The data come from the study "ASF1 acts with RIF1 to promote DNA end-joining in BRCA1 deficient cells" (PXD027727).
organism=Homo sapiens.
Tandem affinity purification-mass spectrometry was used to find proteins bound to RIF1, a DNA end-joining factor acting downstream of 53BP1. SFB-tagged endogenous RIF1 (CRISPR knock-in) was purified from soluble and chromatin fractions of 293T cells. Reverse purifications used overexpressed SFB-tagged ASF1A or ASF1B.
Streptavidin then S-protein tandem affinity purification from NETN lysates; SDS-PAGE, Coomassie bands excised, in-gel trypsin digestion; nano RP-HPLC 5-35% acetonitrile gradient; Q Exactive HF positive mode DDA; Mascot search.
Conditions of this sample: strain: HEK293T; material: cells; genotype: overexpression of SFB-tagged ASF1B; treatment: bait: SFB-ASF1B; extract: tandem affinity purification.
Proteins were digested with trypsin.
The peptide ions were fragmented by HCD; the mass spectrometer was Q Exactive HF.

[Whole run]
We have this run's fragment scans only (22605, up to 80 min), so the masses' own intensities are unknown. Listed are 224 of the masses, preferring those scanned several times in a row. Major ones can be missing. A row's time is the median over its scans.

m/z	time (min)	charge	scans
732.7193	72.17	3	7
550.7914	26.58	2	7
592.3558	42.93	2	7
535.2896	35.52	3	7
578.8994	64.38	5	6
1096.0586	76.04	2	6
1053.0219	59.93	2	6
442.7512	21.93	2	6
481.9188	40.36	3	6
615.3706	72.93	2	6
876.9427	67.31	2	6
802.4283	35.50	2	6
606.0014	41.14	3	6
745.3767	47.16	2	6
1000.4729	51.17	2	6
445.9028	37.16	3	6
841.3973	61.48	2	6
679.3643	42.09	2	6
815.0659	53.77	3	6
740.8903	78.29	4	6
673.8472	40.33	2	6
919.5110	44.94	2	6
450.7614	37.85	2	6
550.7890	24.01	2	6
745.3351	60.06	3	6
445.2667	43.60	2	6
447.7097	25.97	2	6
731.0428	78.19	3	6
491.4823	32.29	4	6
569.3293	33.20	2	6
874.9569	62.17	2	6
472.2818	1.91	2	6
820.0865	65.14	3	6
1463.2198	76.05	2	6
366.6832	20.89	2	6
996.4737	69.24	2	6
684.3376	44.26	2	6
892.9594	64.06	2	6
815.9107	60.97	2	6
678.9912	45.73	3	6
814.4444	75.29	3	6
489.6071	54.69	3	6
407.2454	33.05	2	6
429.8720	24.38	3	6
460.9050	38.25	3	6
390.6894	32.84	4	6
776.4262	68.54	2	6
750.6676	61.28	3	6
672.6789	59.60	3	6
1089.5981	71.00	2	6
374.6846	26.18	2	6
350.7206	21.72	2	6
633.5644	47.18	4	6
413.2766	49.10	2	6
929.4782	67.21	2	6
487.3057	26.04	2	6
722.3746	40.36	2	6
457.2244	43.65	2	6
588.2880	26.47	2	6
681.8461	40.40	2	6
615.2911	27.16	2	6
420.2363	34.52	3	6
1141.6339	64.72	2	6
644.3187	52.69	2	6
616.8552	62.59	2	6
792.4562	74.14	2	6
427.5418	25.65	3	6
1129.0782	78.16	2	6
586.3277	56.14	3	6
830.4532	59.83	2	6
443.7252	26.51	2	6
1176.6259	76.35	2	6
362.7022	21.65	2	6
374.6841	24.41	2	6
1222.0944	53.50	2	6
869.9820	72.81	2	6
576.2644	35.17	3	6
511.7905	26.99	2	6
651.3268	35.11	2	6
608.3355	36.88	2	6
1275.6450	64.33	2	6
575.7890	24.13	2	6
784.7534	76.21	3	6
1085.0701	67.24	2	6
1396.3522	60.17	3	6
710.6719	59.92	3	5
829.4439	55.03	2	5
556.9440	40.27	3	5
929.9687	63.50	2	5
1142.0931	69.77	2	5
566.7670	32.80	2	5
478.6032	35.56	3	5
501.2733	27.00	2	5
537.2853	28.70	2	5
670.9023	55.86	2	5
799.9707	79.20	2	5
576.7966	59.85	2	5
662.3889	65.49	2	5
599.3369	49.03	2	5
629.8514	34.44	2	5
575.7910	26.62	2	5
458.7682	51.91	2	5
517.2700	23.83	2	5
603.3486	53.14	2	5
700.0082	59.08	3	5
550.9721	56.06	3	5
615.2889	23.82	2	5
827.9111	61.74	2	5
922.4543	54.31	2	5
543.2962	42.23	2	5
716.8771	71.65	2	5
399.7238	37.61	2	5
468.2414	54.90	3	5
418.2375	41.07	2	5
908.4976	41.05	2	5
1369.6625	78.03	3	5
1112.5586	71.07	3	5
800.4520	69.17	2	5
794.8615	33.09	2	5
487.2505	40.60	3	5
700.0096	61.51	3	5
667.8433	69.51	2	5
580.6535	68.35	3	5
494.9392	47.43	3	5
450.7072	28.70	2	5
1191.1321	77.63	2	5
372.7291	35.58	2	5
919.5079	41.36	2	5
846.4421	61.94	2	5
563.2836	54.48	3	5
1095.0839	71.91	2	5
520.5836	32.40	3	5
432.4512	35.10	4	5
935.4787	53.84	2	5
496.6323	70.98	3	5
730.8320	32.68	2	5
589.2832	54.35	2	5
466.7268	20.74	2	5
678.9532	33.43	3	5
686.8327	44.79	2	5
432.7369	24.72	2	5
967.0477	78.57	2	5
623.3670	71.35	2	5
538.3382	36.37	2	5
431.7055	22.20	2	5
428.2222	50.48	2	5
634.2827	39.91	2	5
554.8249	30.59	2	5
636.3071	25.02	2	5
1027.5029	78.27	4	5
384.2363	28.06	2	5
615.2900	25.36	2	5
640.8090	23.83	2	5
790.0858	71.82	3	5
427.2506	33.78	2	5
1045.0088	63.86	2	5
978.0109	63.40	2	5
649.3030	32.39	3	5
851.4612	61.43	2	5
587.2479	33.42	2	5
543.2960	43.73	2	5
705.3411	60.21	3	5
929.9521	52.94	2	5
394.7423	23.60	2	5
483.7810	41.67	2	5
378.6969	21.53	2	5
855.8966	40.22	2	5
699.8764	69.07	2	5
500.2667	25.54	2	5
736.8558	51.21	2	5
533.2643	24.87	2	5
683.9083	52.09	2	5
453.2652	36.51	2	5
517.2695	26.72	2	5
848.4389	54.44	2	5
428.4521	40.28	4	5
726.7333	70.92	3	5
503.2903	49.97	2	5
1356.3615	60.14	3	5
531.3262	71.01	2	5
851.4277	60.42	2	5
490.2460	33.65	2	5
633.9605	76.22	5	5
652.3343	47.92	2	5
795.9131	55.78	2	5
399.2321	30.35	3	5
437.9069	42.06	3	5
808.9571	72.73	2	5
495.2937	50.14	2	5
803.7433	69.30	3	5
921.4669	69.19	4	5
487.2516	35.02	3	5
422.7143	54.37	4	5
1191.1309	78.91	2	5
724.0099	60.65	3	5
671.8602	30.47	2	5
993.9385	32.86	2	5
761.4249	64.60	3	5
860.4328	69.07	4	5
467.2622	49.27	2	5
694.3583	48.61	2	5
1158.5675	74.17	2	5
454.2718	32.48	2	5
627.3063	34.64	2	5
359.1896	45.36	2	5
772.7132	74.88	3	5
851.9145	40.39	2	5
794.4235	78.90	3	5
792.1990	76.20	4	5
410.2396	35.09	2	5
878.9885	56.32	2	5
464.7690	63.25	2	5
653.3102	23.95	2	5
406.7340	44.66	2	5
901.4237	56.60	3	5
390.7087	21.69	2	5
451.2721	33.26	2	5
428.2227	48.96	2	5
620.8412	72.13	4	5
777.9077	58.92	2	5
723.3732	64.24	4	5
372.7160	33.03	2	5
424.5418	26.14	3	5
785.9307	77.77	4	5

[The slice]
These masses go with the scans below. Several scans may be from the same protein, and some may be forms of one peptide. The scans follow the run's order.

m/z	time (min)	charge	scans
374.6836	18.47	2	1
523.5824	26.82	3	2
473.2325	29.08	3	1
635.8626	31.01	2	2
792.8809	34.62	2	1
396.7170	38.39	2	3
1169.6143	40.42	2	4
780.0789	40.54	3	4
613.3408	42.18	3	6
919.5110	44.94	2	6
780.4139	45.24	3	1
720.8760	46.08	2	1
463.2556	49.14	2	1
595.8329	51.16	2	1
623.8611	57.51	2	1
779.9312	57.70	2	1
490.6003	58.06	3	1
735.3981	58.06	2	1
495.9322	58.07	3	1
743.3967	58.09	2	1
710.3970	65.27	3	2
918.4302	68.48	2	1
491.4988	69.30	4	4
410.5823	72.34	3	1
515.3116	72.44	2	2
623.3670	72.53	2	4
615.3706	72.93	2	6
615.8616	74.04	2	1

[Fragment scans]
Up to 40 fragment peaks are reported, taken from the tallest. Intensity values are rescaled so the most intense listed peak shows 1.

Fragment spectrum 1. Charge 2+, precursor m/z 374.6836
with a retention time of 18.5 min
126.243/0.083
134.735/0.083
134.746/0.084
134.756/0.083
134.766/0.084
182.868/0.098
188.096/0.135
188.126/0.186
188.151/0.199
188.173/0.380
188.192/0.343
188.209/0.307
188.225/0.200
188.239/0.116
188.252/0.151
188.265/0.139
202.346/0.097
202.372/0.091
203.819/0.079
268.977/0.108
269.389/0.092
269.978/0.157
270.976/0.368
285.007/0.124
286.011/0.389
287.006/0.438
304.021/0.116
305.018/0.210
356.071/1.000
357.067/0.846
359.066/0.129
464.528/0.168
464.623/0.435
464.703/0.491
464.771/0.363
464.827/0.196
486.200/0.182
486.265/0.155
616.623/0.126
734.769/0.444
Top hit: no peptide assigned

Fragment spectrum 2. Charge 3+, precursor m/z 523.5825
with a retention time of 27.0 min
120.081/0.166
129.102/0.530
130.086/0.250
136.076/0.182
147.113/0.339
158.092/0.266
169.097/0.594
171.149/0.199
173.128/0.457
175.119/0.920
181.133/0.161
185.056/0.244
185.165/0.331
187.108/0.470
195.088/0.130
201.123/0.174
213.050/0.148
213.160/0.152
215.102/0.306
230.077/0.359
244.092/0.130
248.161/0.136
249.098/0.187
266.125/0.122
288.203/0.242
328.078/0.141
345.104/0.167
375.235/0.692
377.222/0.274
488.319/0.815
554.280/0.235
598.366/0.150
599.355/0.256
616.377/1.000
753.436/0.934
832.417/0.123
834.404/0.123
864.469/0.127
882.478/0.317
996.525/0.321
Top hit: VDNDENEHQLSLR
Estimated probability: 0.99
Assignments: y1 = 175.119; y2 = 288.203; y3 = 375.235; y4 = 488.319; y5 = 616.377; y6 = 753.436; y6++ = 377.222; y7 = 882.478; y8 = 996.525; b2 = 215.102; y1-NH3 = 158.092; y5-H2O = 598.366; y5-NH3 = 599.355; y7-H2O = 864.469; y9-H2O++ = 554.280; a2 = 187.108; int(LS-CO) = 173.128; int(LS) = 201.123; int(DN) = 230.077; int(EN) = 244.092; int(HQ) = 266.125; int(DND) = 345.104

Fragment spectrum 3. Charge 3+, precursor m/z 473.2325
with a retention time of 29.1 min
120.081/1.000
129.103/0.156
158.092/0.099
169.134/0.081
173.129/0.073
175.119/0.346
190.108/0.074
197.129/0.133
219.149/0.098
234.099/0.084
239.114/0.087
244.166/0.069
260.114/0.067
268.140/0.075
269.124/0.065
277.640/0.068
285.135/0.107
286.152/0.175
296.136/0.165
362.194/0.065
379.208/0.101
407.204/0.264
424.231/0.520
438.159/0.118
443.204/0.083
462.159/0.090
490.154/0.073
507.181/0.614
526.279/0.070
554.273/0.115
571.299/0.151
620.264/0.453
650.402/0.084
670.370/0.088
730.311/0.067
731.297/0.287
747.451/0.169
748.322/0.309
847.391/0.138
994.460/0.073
Top hit: ESLIQVQDWDGK
Estimated probability: 0.90
Assignments: y5 = 620.264; y6 = 748.322; y7 = 847.391; b6 = 670.370; y1-H2O = 129.103; y6-H2O = 730.311; y6-NH3 = 731.297; b5-NH3 = 554.273

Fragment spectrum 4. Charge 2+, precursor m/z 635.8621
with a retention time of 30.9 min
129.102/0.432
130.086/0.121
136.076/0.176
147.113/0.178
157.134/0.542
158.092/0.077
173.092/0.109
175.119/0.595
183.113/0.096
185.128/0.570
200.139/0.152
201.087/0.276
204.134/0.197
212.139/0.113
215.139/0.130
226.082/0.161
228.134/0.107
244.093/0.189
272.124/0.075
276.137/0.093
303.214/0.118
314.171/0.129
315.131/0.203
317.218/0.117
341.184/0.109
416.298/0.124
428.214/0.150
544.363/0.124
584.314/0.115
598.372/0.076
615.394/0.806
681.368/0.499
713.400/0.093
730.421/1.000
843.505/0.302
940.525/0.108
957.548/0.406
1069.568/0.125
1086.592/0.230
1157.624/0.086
Top hit: LAENIDAQLKR
Estimated probability: 0.99
Assignments: y1 = 175.119; y2 = 303.214; y3 = 416.298; y5 = 615.394; y6 = 730.421; y7 = 843.505; y8 = 957.548; y9 = 1086.592; y10 = 1157.624; b2 = 185.128; b3 = 314.171; b4 = 428.214; y1-NH3 = 158.092; y5-NH3 = 598.372; y6-NH3 = 713.400; y8-NH3 = 940.525; y9-NH3 = 1069.568; a2 = 157.134; int(AE-CO) = 173.092; int(NI-CO) = 200.139; int(AE) = 201.087; int(EN-H2O) = 226.082; int(NI) = 228.134; int(EN) = 244.093; int(AEN) = 315.131

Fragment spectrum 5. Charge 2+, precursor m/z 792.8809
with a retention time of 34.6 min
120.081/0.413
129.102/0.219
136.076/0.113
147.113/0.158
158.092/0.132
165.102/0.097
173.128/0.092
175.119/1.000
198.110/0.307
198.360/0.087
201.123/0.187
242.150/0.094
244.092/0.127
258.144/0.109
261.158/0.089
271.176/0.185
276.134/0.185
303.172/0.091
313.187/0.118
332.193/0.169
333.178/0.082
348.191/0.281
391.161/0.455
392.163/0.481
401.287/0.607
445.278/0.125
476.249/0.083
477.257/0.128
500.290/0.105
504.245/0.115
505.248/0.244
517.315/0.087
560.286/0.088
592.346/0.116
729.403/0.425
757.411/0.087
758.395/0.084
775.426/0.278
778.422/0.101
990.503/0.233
Top hit: no peptide assigned

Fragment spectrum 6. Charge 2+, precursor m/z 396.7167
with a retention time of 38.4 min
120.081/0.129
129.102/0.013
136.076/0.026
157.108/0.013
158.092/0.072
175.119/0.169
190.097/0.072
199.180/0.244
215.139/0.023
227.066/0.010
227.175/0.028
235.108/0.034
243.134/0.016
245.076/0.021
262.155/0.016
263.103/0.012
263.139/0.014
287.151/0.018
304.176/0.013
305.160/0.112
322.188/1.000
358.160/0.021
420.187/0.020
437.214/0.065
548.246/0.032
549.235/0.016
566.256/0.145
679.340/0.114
Top hit: LFSSPNK
Estimated probability: 0.60
Next best: LTASSASR - 0.15
Assignments for the leading candidate: y6 = 679.340; y1-H2O = 129.102; immonium F = 120.081

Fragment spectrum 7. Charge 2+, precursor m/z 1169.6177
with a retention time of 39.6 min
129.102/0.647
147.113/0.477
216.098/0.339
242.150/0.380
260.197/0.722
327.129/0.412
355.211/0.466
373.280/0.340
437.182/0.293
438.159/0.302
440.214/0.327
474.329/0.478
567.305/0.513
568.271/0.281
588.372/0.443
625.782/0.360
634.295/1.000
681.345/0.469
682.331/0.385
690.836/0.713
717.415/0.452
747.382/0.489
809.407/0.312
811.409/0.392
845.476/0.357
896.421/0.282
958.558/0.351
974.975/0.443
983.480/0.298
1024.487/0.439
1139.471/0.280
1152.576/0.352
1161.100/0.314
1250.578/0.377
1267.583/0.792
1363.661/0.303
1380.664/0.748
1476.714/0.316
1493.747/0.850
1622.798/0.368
Top hit: KPFGHNQSQQDILQENTILK
Estimated probability: 0.99
Assignments: y1 = 147.113; y2 = 260.197; y3 = 373.280; y4 = 474.329; y5 = 588.372; y6 = 717.415; y7 = 845.476; y8 = 958.558; b5 = 567.305; b6 = 681.345; b7 = 809.407; b9 = 1024.487; b11 = 1267.583; b11++ = 634.295; b12 = 1380.664; b12++ = 690.836; b13 = 1493.747; b13++ = 747.382; b14++ = 811.409; b17++ = 983.480; y1-H2O = 129.102; b3-H2O = 355.211; b10-NH3++ = 568.271; b11-NH3++ = 625.782; b12-NH3++ = 682.331; b13-NH3 = 1476.714; parent-NH3++ = 1161.100; int(QS) = 216.098; int(LQ) = 242.150

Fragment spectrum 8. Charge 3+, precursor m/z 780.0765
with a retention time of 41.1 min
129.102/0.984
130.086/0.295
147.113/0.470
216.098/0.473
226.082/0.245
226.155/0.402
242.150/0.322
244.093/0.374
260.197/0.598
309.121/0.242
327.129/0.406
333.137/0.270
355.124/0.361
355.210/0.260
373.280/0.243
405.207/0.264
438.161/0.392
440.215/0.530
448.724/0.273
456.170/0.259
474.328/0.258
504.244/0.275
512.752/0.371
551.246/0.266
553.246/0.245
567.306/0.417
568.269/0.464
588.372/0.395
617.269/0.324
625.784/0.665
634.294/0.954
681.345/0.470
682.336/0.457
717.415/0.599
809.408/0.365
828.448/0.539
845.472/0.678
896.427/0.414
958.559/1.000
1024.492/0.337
The same neutral mass as scan 7, in a different charge state. Recurring here: scan 7's y1, y2, y3, y4, y5, y6, y7 and y8.
Top hit: KPFGHNQSQQDILQENTILK
Estimated probability: 0.99
Assignments: y1 = 147.113; y2 = 260.197; y3 = 373.280; y4 = 474.328; y5 = 588.372; y6 = 717.415; y7 = 845.472; y8 = 958.559; b2 = 226.155; b5 = 567.306; b6 = 681.345; b7 = 809.408; b7++ = 405.207; b8++ = 448.724; b9 = 1024.492; b9++ = 512.752; b11++ = 634.294; y1-H2O = 129.102; y1-NH3 = 130.086; y7-NH3 = 828.448; b3-H2O = 355.210; b9-NH3++ = 504.244; b10-NH3++ = 568.269; b11-NH3++ = 625.784; int(QS) = 216.098; int(LQ) = 242.150; int(QD) = 244.093

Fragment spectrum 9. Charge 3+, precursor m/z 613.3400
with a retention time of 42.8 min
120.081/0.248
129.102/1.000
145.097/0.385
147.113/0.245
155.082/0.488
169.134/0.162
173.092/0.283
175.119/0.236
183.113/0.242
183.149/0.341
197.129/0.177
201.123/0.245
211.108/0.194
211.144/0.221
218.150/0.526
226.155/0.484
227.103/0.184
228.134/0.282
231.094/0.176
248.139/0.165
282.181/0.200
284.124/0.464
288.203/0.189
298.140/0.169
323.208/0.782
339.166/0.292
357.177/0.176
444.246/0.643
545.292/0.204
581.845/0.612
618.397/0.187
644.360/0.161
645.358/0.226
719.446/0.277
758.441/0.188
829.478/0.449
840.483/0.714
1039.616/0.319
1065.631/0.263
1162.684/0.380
Top hit: ATEVQFPPKPVVTPEAK
Estimated probability: 0.99
Assignments: y1 = 147.113; y2 = 218.150; y4 = 444.246; y5 = 545.292; y6 = 644.360; y8 = 840.483; y10 = 1065.631; y11 = 1162.684; y11++ = 581.845; b2 = 173.092; y1-H2O = 129.102; y2-NH3 = 201.123; b2-H2O = 155.082; b3-H2O = 284.124; a2 = 145.097; int(PV-CO) = 169.134; int(PV) = 197.129; int(PK) = 226.155; int(PE) = 227.103; int(VQ) = 228.134; int(PEA) = 298.140; int(PPK) = 323.208; int(EVQ-H2O) = 339.166; int(EVQ) = 357.177; int(PPKPVV) = 618.397; immonium F = 120.081

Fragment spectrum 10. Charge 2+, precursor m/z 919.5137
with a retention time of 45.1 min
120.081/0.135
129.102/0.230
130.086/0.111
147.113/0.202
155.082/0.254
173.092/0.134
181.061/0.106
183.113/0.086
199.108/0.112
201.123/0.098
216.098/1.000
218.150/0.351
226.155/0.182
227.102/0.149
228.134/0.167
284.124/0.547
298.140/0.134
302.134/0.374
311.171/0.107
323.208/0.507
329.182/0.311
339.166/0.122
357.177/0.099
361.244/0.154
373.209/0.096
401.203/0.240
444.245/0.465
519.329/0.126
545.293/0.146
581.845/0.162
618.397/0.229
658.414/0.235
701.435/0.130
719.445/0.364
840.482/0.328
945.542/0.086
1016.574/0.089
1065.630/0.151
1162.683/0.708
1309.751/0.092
The same neutral mass as scan 9, in a different charge state, but 2 min later. The peaks in common include scan 9's y1, y2, y4, y5, y8, y10, y11 and y11++.
Top hit: ATEVQFPPKPVVTPEAK
Estimated probability: 0.99
Assignments: y1 = 147.113; y2 = 218.150; y4 = 444.245; y5 = 545.293; y8 = 840.482; y10 = 1065.630; y11 = 1162.683; y11++ = 581.845; y12 = 1309.751; b2 = 173.092; b3 = 302.134; b4 = 401.203; y1-H2O = 129.102; y1-NH3 = 130.086; y2-NH3 = 201.123; y3-H2O = 329.182; b2-H2O = 155.082; b3-H2O = 284.124; a4 = 373.209; int(TP) = 199.108; int(PK) = 226.155; int(PE) = 227.102; int(VQ) = 228.134; int(PEA) = 298.140; int(PPK) = 323.208; int(EVQ-H2O) = 339.166; int(EVQ) = 357.177; int(PPKPV) = 519.329; int(PPKPVV) = 618.397; immonium F = 120.081

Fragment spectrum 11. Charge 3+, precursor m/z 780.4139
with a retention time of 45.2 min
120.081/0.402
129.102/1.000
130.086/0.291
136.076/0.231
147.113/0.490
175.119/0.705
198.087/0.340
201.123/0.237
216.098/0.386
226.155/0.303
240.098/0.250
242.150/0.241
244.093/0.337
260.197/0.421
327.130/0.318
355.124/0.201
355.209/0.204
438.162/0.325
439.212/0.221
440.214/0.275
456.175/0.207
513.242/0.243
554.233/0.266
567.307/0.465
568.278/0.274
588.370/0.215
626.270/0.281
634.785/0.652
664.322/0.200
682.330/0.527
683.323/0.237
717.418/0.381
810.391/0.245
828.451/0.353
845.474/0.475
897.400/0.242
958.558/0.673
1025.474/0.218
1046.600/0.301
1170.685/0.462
Compared with scan 7, this peptide measures about 1.00 Da heavier. Shared peaks include scan 7's b5, y1, y2, y5, y6, y7 and y8. Moved by the same mass, divided by the ion's charge: that scan's b6 to 682.330, b7 to 810.391, b9 to 1025.474, b11++ to 634.785.
Top hit: KPFGHN[+0.9840]QSQQDILQENTILK
Estimated probability: 0.85
Assignments: y1 = 147.113; y2 = 260.197; y5 = 588.370; y6 = 717.418; y7 = 845.474; y8 = 958.558; b2 = 226.155; b5 = 567.307; b6 = 682.330; b7 = 810.391; b9 = 1025.474; b9++ = 513.242; b11++ = 634.785; y1-H2O = 129.102; y1-NH3 = 130.086; y7-NH3 = 828.451; b3-H2O = 355.209; b6-H2O = 664.322; b8-H2O++ = 440.214; b11-NH3++ = 626.270; int(QS-H2O) = 198.087; int(QS) = 216.098; int(LQ) = 242.150; int(N[+0.9840]Q) = 244.093; int(PFGH) = 439.212; int(PFGHN[+0.9840]) = 554.233; immonium F = 120.081

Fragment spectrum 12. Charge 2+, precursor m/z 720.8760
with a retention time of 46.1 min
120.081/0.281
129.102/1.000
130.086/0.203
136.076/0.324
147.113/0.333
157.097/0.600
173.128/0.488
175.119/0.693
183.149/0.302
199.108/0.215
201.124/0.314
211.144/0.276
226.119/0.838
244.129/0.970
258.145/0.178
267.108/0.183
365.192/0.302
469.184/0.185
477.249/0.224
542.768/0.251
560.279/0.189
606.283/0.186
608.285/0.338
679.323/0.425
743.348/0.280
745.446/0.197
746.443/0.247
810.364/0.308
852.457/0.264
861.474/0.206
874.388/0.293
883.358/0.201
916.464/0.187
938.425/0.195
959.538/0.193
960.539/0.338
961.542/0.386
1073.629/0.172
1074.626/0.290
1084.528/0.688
Top hit: GVSIPLMHEAMQK
Estimated probability: 0.99
Assignments: y1 = 147.113; y4 = 477.249; y6 = 743.348; y7 = 874.388; y9 = 1084.528; y9++ = 542.768; b2 = 157.097; b3 = 244.129; y1-NH3 = 130.086; y2-NH3 = 258.145; b3-H2O = 226.119; a2 = 129.102; int(SI-CO) = 173.128; int(IP-CO) = 183.149; int(SI) = 201.124; int(IP) = 211.144; int(HE) = 267.108; int(MHEA) = 469.184; int(PLMHE) = 608.285; int(PLMHEA) = 679.323

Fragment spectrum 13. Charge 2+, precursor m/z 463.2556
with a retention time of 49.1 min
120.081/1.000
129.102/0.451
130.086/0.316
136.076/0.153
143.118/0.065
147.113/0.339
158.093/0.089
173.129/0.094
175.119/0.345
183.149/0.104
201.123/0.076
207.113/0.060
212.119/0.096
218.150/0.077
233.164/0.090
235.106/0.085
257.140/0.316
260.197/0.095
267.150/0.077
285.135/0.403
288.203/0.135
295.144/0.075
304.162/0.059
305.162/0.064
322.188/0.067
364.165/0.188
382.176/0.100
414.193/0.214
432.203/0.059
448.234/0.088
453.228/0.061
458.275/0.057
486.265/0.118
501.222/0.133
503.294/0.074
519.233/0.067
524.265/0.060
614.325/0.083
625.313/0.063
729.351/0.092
Top hit: HFFSFLK
Estimated probability: 0.90
Assignments: y1 = 147.113; y2 = 260.197; b2 = 285.135; b3 = 432.203; b4 = 519.233; y1-H2O = 129.102; y1-NH3 = 130.086; b3-H2O = 414.193; b4-H2O = 501.222; a2 = 257.140; int(FS-CO) = 207.113; int(FS) = 235.106; int(FF-CO) = 267.150; int(FF) = 295.144; int(FFS-H2O) = 364.165; int(FFS) = 382.176; immonium F = 120.081
Apparently also in the isolation window: RISEQFTAMFR, charge 3, m/z 462.57; its peaks: y1 = 175.119; y2 = 322.188; y3 = 453.228; b4 = 486.265; y4 = 524.265; b5 = 614.325; y5 = 625.313

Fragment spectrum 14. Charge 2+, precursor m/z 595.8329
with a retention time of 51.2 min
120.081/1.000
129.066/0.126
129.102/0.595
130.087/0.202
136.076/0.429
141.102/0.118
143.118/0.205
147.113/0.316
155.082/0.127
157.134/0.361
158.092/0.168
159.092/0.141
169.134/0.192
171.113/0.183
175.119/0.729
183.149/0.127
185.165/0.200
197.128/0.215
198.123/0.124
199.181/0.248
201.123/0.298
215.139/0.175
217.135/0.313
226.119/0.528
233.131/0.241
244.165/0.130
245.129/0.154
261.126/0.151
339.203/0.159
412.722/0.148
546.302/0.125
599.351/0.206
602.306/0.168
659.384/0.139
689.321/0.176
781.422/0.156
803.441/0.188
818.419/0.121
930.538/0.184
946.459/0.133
Top hit: M[+15.9949]LSALLTGVNR
Estimated probability: 0.99
Assignments: y1 = 175.119; y5 = 546.302; y6 = 659.384; y9 = 930.538; b2 = 261.126; b8 = 803.441; y1-NH3 = 158.092; b2-CH4SO = 197.128; a2 = 233.131

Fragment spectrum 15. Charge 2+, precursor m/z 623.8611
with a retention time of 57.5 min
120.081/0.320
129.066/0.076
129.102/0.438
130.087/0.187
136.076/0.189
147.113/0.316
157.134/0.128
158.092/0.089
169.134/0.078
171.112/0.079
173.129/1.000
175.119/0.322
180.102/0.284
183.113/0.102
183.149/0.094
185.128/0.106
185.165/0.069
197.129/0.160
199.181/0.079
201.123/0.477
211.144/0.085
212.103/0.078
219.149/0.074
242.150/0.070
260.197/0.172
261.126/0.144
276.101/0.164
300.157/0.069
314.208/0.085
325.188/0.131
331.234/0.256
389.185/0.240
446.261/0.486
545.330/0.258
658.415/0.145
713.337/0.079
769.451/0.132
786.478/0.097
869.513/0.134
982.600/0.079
Top hit: SIIM[+15.9949]QIVN[+0.9840]ALK
Estimated probability: 0.99
Assignments: y1 = 147.113; y2 = 260.197; y3 = 331.234; y4 = 446.261; y5 = 545.330; y6 = 658.415; y7 = 786.478; b2 = 201.123; b3 = 314.208; y1-H2O = 129.102; y1-NH3 = 130.087; y7-NH3 = 769.451; y8-CH4SO = 869.513; y9-CH4SO = 982.600; b2-H2O = 183.113; a2 = 173.129; int(AL-CO) = 157.134; int(AL) = 185.128; int(QI) = 242.150; int(IM[+15.9949]) = 261.126; int(M[+15.9949]Q) = 276.101; int(N[+0.9840]AL) = 300.157; int(IM[+15.9949]Q) = 389.185

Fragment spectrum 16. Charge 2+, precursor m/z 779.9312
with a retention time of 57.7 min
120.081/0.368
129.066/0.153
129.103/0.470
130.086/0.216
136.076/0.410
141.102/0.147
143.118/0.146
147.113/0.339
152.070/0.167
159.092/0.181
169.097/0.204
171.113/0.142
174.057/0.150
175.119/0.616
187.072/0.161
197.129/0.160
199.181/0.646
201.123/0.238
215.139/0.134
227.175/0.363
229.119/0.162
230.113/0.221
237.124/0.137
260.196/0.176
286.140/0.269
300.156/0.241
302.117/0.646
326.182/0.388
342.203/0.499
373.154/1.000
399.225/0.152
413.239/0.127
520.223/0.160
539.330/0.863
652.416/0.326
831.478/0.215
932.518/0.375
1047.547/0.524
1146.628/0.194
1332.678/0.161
Top hit: no reliable match

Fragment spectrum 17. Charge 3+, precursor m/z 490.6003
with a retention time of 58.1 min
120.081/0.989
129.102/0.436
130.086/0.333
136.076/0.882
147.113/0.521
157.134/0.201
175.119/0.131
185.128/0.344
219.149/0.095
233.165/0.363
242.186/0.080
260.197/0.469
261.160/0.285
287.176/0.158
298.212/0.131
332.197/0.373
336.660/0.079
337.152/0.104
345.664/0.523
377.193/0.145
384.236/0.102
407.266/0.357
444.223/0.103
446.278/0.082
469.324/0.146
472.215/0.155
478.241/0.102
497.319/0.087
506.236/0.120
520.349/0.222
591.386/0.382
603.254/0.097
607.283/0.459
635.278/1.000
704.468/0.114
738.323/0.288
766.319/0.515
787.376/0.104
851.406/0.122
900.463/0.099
Top hit: YGREEMLALFLK
Estimated probability: 0.99
Assignments: y1 = 147.113; y2 = 260.197; y3 = 407.266; y4 = 520.349; y5 = 591.386; y6 = 704.468; b3 = 377.193; b4 = 506.236; b5 = 635.278; b6 = 766.319; y1-H2O = 129.102; y1-NH3 = 130.086; y2-H2O = 242.186; a4 = 478.241; a5 = 607.283; a6 = 738.323; int(LA-CO) = 157.134; int(LA) = 185.128; int(LF-CO) = 233.165; int(LF) = 261.160; int(LAL) = 298.212; int(ALF) = 332.197; int(GREE) = 472.215; immonium F = 120.081; immonium Y = 136.076

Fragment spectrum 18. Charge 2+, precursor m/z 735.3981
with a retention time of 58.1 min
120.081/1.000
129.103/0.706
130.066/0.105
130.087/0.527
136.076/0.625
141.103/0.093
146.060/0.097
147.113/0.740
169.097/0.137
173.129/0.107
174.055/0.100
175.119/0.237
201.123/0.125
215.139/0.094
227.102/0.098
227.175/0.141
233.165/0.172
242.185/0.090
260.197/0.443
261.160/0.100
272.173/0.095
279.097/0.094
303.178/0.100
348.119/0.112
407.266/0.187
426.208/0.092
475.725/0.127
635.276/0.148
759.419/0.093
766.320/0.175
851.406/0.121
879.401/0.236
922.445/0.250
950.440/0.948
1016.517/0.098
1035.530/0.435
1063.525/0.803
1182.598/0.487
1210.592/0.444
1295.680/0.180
The same neutral mass as scan 17, at another charge and at about the same time. Shared peaks include that scan's b5, b6, y1, y2 and y3.
Top hit: YGREEMLALFLK
Estimated probability: 0.99
Assignments: y1 = 147.113; y2 = 260.197; y3 = 407.266; b5 = 635.276; b6 = 766.320; b7 = 879.401; b8 = 950.440; b8++ = 475.725; b9 = 1063.525; b10 = 1210.592; y1-H2O = 129.103; y1-NH3 = 130.087; y2-H2O = 242.185; a7 = 851.406; a8 = 922.445; a9 = 1035.530; a10 = 1182.598; int(LF-CO) = 233.165; int(LF) = 261.160; immonium F = 120.081; immonium Y = 136.076

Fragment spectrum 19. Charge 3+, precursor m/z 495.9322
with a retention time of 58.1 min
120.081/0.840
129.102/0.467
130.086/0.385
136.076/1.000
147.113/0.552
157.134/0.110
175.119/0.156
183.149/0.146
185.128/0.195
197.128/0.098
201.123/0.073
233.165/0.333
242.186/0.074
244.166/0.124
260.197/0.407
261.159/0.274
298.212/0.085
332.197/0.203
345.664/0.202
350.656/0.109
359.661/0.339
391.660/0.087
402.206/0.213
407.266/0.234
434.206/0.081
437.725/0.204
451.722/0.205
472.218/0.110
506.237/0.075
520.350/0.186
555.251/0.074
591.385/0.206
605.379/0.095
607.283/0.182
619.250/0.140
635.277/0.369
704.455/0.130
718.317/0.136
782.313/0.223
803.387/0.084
Relative to scan 18, the neutral mass is about 15.99 Da heavier. Shared peaks include that scan's b5, y1, y2 and y3. Shifted by that mass: scan 18's b6 to 782.313.
Top hit: YGREEM[+15.9949]LALFLK
Estimated probability: 0.99
Assignments: y1 = 147.113; y2 = 260.197; y3 = 407.266; y4 = 520.350; y5 = 591.385; b4 = 506.237; b5 = 635.277; b6 = 782.313; b6++ = 391.660; y1-H2O = 129.102; y1-NH3 = 130.086; y2-H2O = 242.186; b6-CH4SO = 718.317; a5 = 607.283; int(LA-CO) = 157.134; int(LA) = 185.128; int(LF-CO) = 233.165; int(LF) = 261.159; int(LAL) = 298.212; int(ALF) = 332.197; int(GREE) = 472.218; immonium F = 120.081; immonium Y = 136.076

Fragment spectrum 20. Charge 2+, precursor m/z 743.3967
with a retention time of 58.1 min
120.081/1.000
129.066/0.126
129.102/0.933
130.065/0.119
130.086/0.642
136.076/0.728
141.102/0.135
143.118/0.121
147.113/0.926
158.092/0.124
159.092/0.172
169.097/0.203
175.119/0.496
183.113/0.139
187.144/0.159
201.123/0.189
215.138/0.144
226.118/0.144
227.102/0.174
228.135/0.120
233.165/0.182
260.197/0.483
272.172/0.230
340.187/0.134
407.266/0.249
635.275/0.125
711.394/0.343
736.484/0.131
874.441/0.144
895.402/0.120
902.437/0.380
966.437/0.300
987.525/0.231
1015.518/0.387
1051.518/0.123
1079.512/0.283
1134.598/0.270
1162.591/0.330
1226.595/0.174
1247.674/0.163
Same neutral mass as scan 19, in a different charge state and at about the same time. The peaks in common include scan 19's b5, y1, y2 and y3.
Top hit: YGREEM[+15.9949]LALFLK
Estimated probability: 0.99
Assignments: y1 = 147.113; y2 = 260.197; y3 = 407.266; b5 = 635.275; b7 = 895.402; b8 = 966.437; b9 = 1079.512; b10 = 1226.595; y1-H2O = 129.102; y1-NH3 = 130.086; y10-H2O = 1247.674; b8-CH4SO = 902.437; b9-CH4SO = 1015.518; b10-CH4SO = 1162.591; parent-CH4SO++ = 711.394; immonium F = 120.081; immonium Y = 136.076

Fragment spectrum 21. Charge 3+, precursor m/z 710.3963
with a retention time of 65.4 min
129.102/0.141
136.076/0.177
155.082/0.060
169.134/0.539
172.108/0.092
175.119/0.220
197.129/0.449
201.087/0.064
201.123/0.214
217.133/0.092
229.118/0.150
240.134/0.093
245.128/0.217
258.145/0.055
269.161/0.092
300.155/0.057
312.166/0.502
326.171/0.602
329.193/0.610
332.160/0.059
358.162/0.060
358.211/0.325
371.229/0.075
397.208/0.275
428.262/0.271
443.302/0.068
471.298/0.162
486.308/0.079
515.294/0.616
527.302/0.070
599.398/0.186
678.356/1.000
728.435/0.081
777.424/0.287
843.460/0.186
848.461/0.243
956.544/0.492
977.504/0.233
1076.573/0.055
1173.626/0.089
Top hit: DLEKPFLLPVEAVYSVPGR
Estimated probability: 0.99
Assignments: y1 = 175.119; y3 = 329.193; y4 = 428.262; y5 = 515.294; y6 = 678.356; y7 = 777.424; y8 = 848.461; y9 = 977.504; y10 = 1076.573; y11 = 1173.626; b2 = 229.118; b3 = 358.162; b7 = 843.460; b8 = 956.544; b9++ = 527.302; y3-NH3 = 312.166; a2 = 201.123; int(PG) = 155.082; int(PV-CO) = 169.134; int(PV) = 197.129; int(EA) = 201.087; int(PF-CO) = 217.133; int(EK-H2O) = 240.134; int(PF) = 245.128; int(EK) = 258.145; int(VEA) = 300.155; int(PVE) = 326.171; int(PFL) = 358.211; int(LEK) = 371.229; int(PVEA) = 397.208; int(PFLL) = 471.298; int(KPFL) = 486.308; immonium Y = 136.076

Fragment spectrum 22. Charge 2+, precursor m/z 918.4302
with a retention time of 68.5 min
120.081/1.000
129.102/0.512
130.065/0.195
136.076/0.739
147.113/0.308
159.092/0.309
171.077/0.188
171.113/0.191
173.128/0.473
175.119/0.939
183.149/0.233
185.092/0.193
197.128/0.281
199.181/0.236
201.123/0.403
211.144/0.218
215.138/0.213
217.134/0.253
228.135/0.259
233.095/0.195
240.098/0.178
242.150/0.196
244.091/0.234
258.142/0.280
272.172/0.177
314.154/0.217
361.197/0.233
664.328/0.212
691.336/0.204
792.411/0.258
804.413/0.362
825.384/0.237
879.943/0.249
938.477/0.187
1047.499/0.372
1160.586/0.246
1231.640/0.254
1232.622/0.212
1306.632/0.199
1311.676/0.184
Top hit: MTDQEAIQDLW[+15.9949]QWR
Estimated probability: 0.70
Assignments: y1 = 175.119; y2 = 361.197; y4 = 691.336; y5 = 804.413; y7 = 1047.499; y8 = 1160.586; y9 = 1231.640; b2 = 233.095; immonium W = 159.092

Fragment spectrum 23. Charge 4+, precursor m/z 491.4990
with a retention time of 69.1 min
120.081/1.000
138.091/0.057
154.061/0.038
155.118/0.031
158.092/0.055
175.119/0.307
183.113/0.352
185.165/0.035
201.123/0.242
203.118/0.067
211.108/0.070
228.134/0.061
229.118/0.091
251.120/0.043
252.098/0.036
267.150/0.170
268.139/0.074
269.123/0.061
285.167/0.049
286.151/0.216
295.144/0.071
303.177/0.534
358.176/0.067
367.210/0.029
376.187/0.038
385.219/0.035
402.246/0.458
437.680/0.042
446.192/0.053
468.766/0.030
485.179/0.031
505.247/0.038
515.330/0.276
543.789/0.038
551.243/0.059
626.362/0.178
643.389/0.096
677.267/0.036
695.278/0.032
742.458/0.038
Top hit: unassigned

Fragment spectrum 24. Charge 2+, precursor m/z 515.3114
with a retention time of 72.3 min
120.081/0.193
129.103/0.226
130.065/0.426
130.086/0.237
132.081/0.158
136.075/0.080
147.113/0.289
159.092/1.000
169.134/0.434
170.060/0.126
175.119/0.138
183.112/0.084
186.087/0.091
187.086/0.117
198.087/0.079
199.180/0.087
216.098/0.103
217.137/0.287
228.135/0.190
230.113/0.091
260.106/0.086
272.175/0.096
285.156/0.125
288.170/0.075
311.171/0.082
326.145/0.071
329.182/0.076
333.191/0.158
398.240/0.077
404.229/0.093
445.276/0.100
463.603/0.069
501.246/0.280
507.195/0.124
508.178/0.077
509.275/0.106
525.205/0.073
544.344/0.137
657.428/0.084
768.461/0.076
Top hit: IMQIVNALK
Estimated probability: 0.99
Assignments: y1 = 147.113; y4 = 445.276; y5 = 544.344; y6 = 657.428; y1-H2O = 129.103; y1-NH3 = 130.086; y7-NH3 = 768.461; a2 = 217.137

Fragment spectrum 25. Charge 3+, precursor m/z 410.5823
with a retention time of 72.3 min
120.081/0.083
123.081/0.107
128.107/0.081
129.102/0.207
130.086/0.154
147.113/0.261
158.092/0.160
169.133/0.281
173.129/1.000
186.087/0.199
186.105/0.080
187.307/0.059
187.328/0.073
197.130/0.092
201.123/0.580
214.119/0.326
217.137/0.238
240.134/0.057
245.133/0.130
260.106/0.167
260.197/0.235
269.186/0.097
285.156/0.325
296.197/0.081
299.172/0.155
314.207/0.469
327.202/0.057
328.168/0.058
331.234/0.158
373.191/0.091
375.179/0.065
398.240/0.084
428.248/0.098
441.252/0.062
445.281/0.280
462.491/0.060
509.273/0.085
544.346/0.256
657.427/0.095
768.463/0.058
Relative to scan 24, this peptide measures about 200.12 Da heavier. Shared peaks include that scan's y1, y4, y5 and y6.
Top hit: SIIMQIVNALK
Estimated probability: 0.99
Assignments: y1 = 147.113; y2 = 260.197; y3 = 331.234; y4 = 445.281; y5 = 544.346; y6 = 657.427; b2 = 201.123; b3 = 314.207; y1-H2O = 129.102; y1-NH3 = 130.086; y4-NH3 = 428.248; y7-NH3 = 768.463; b3-H2O = 296.197; a2 = 173.129; int(NA-CO) = 158.092; int(NA) = 186.087; int(VN) = 214.119; int(IM-CO) = 217.137; int(IM) = 245.133; int(MQ) = 260.106; int(VNA) = 285.156; int(NAL) = 299.172; int(IVN) = 327.202; int(IMQ) = 373.191; int(IVNA) = 398.240

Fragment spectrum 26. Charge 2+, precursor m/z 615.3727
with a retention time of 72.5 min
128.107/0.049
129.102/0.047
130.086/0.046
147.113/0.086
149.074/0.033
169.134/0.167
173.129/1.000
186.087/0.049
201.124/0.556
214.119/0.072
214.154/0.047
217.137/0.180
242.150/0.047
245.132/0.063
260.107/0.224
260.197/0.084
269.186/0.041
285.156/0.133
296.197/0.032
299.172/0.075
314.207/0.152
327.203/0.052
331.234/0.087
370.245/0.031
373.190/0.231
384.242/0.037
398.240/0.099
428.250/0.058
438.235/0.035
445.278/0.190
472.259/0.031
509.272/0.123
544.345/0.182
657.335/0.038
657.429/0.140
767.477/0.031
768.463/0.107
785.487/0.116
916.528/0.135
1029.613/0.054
The same neutral mass as scan 25, at another charge and at about the same time. Recurring here: scan 25's b2, b3, y1, y2, y3, y4, y5 and y6.
Top hit: SIIMQIVNALK
Estimated probability: 0.99
Assignments: y1 = 147.113; y2 = 260.197; y3 = 331.234; y4 = 445.278; y5 = 544.345; y6 = 657.429; y7 = 785.487; y8 = 916.528; y9 = 1029.613; b2 = 201.124; b3 = 314.207; y1-H2O = 129.102; y1-NH3 = 130.086; y4-NH3 = 428.250; y7-NH3 = 768.463; b3-H2O = 296.197; a2 = 173.129; int(NA) = 186.087; int(VN) = 214.119; int(QI-CO) = 214.154; int(IM-CO) = 217.137; int(QI) = 242.150; int(IM) = 245.132; int(MQ) = 260.107; int(VNA) = 285.156; int(NAL) = 299.172; int(IVN) = 327.203; int(IMQ) = 373.190; int(IVNA) = 398.240; int(MQIV) = 472.259

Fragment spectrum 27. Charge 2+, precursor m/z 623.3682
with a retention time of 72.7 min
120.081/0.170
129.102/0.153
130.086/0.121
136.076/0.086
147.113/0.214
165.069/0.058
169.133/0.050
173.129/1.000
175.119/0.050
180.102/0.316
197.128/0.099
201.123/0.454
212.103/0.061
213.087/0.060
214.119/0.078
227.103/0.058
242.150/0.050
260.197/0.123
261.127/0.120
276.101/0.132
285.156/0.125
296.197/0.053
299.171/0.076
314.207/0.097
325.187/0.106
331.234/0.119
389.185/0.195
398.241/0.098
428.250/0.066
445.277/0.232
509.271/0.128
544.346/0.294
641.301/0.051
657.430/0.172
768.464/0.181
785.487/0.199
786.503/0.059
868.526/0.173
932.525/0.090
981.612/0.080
Against scan 15, this peptide measures about 0.99 Da lighter. Recurring here: that scan's b2, b3, y1, y2 and y3. Moved by the same mass: scan 15's y4 to 445.277, y5 to 544.346, y6 to 657.430, y7 to 785.487.
Top hit: SIIM[+15.9949]QIVNALK
Estimated probability: 0.99
Assignments: y1 = 147.113; y2 = 260.197; y3 = 331.234; y4 = 445.277; y5 = 544.346; y6 = 657.430; y7 = 785.487; y8 = 932.525; b2 = 201.123; b3 = 314.207; y1-H2O = 129.102; y1-NH3 = 130.086; y4-NH3 = 428.250; y7-NH3 = 768.464; y8-CH4SO = 868.526; y9-CH4SO = 981.612; b3-H2O = 296.197; a2 = 173.129; int(VN) = 214.119; int(QI) = 242.150; int(IM[+15.9949]) = 261.127; int(M[+15.9949]Q) = 276.101; int(VNA) = 285.156; int(NAL) = 299.171; int(IM[+15.9949]Q) = 389.185; int(IVNA) = 398.241

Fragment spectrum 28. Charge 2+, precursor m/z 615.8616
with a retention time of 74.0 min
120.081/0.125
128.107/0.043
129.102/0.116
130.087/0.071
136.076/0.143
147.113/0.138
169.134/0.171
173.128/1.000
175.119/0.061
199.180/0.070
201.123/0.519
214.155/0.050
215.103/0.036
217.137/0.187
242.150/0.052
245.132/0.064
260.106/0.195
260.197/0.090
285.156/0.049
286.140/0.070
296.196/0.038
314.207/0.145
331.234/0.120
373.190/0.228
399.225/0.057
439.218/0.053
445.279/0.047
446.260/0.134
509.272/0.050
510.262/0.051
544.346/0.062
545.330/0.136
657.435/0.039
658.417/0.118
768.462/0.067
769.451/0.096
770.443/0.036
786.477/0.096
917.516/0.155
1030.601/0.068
Relative to scan 26, this peptide measures about 0.98 Da heavier. Shared peaks include scan 26's b2, b3, y1, y2 and y3. Moved by the same mass: that scan's y4 to 446.260, y5 to 545.330, y6 to 658.417, y7 to 786.477, y8 to 917.516.
Top hit: SIIMQIVN[+0.9840]ALK
Estimated probability: 0.98
Assignments: y1 = 147.113; y2 = 260.197; y3 = 331.234; y4 = 446.260; y5 = 545.330; y6 = 658.417; y7 = 786.477; y8 = 917.516; y9 = 1030.601; b2 = 201.123; b3 = 314.207; y1-H2O = 129.102; y1-NH3 = 130.087; y7-NH3 = 769.451; b3-H2O = 296.196; a2 = 173.128; int(QI-CO) = 214.155; int(VN[+0.9840]) = 215.103; int(IM-CO) = 217.137; int(QI) = 242.150; int(IM) = 245.132; int(MQ) = 260.106; int(VN[+0.9840]A) = 286.140; int(IMQ) = 373.190; int(IVN[+0.9840]A) = 399.225

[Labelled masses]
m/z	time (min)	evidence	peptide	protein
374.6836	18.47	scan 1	unknown	-
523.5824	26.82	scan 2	VDNDENEHQLSLR	NPM1
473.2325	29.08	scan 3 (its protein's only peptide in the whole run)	ESLIQVQDWDGK	FABP12 (rests on one peptide)
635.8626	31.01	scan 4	LAENIDAQLKR	NUP62
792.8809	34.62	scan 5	unknown	-
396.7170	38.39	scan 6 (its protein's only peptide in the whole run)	LFSSPNK (uncertain)	KCNF1, if the peptide is right (rests on one peptide)
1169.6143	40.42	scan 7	KPFGHNQSQQDILQENTILK	TLK2 (or a close relative)
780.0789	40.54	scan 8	KPFGHNQSQQDILQENTILK	TLK2 (or a close relative)
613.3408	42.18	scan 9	ATEVQFPPKPVVTPEAK	TLK2
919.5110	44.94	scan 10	ATEVQFPPKPVVTPEAK	TLK2
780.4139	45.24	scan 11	KPFGHN[+0.9840]QSQQDILQENTILK	TLK2 (or a close relative)
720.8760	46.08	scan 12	GVSIPLMHEAMQK	GIGYF2
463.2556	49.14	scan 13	HFFSFLK	MMS22L
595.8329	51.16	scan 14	M[+15.9949]LSALLTGVNR	CEBPZ
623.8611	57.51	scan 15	SIIM[+15.9949]QIVN[+0.9840]ALK	TLK2
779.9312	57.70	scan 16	unknown	-
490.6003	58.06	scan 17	YGREEMLALFLK	GIGYF2
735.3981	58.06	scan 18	YGREEMLALFLK	GIGYF2
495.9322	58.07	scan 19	YGREEM[+15.9949]LALFLK	GIGYF2
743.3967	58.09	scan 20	YGREEM[+15.9949]LALFLK	GIGYF2
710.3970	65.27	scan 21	DLEKPFLLPVEAVYSVPGR	TUFM
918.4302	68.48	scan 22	MTDQEAIQDLW[+15.9949]QWR (uncertain)	NPM1, if the peptide is right
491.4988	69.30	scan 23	unknown	-
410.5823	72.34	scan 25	SIIMQIVNALK	TLK2
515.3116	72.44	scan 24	IMQIVNALK	TLK2
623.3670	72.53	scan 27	SIIM[+15.9949]QIVNALK	TLK2
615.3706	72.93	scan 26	SIIMQIVNALK	TLK2
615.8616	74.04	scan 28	SIIMQIVN[+0.9840]ALK	TLK2

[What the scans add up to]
- Scans 7, 8, 9, 10, 11, 15, 24, 25, 26, 27 and 28: 4 peptides of Serine/threonine-protein kinase tousled-like 2 (TLK2, Q86UE8). These scans cover residues 569-579 and 679-715 of its 772 residues. 1 of the peptides could also come from a close relative.
- Scans 12, 17, 18, 19 and 20: 2 peptides of GRB10-interacting GYF protein 2 (GIGYF2, Q6Y7W6). These scans cover residues 43-54 and 523-535 of its 1299 residues.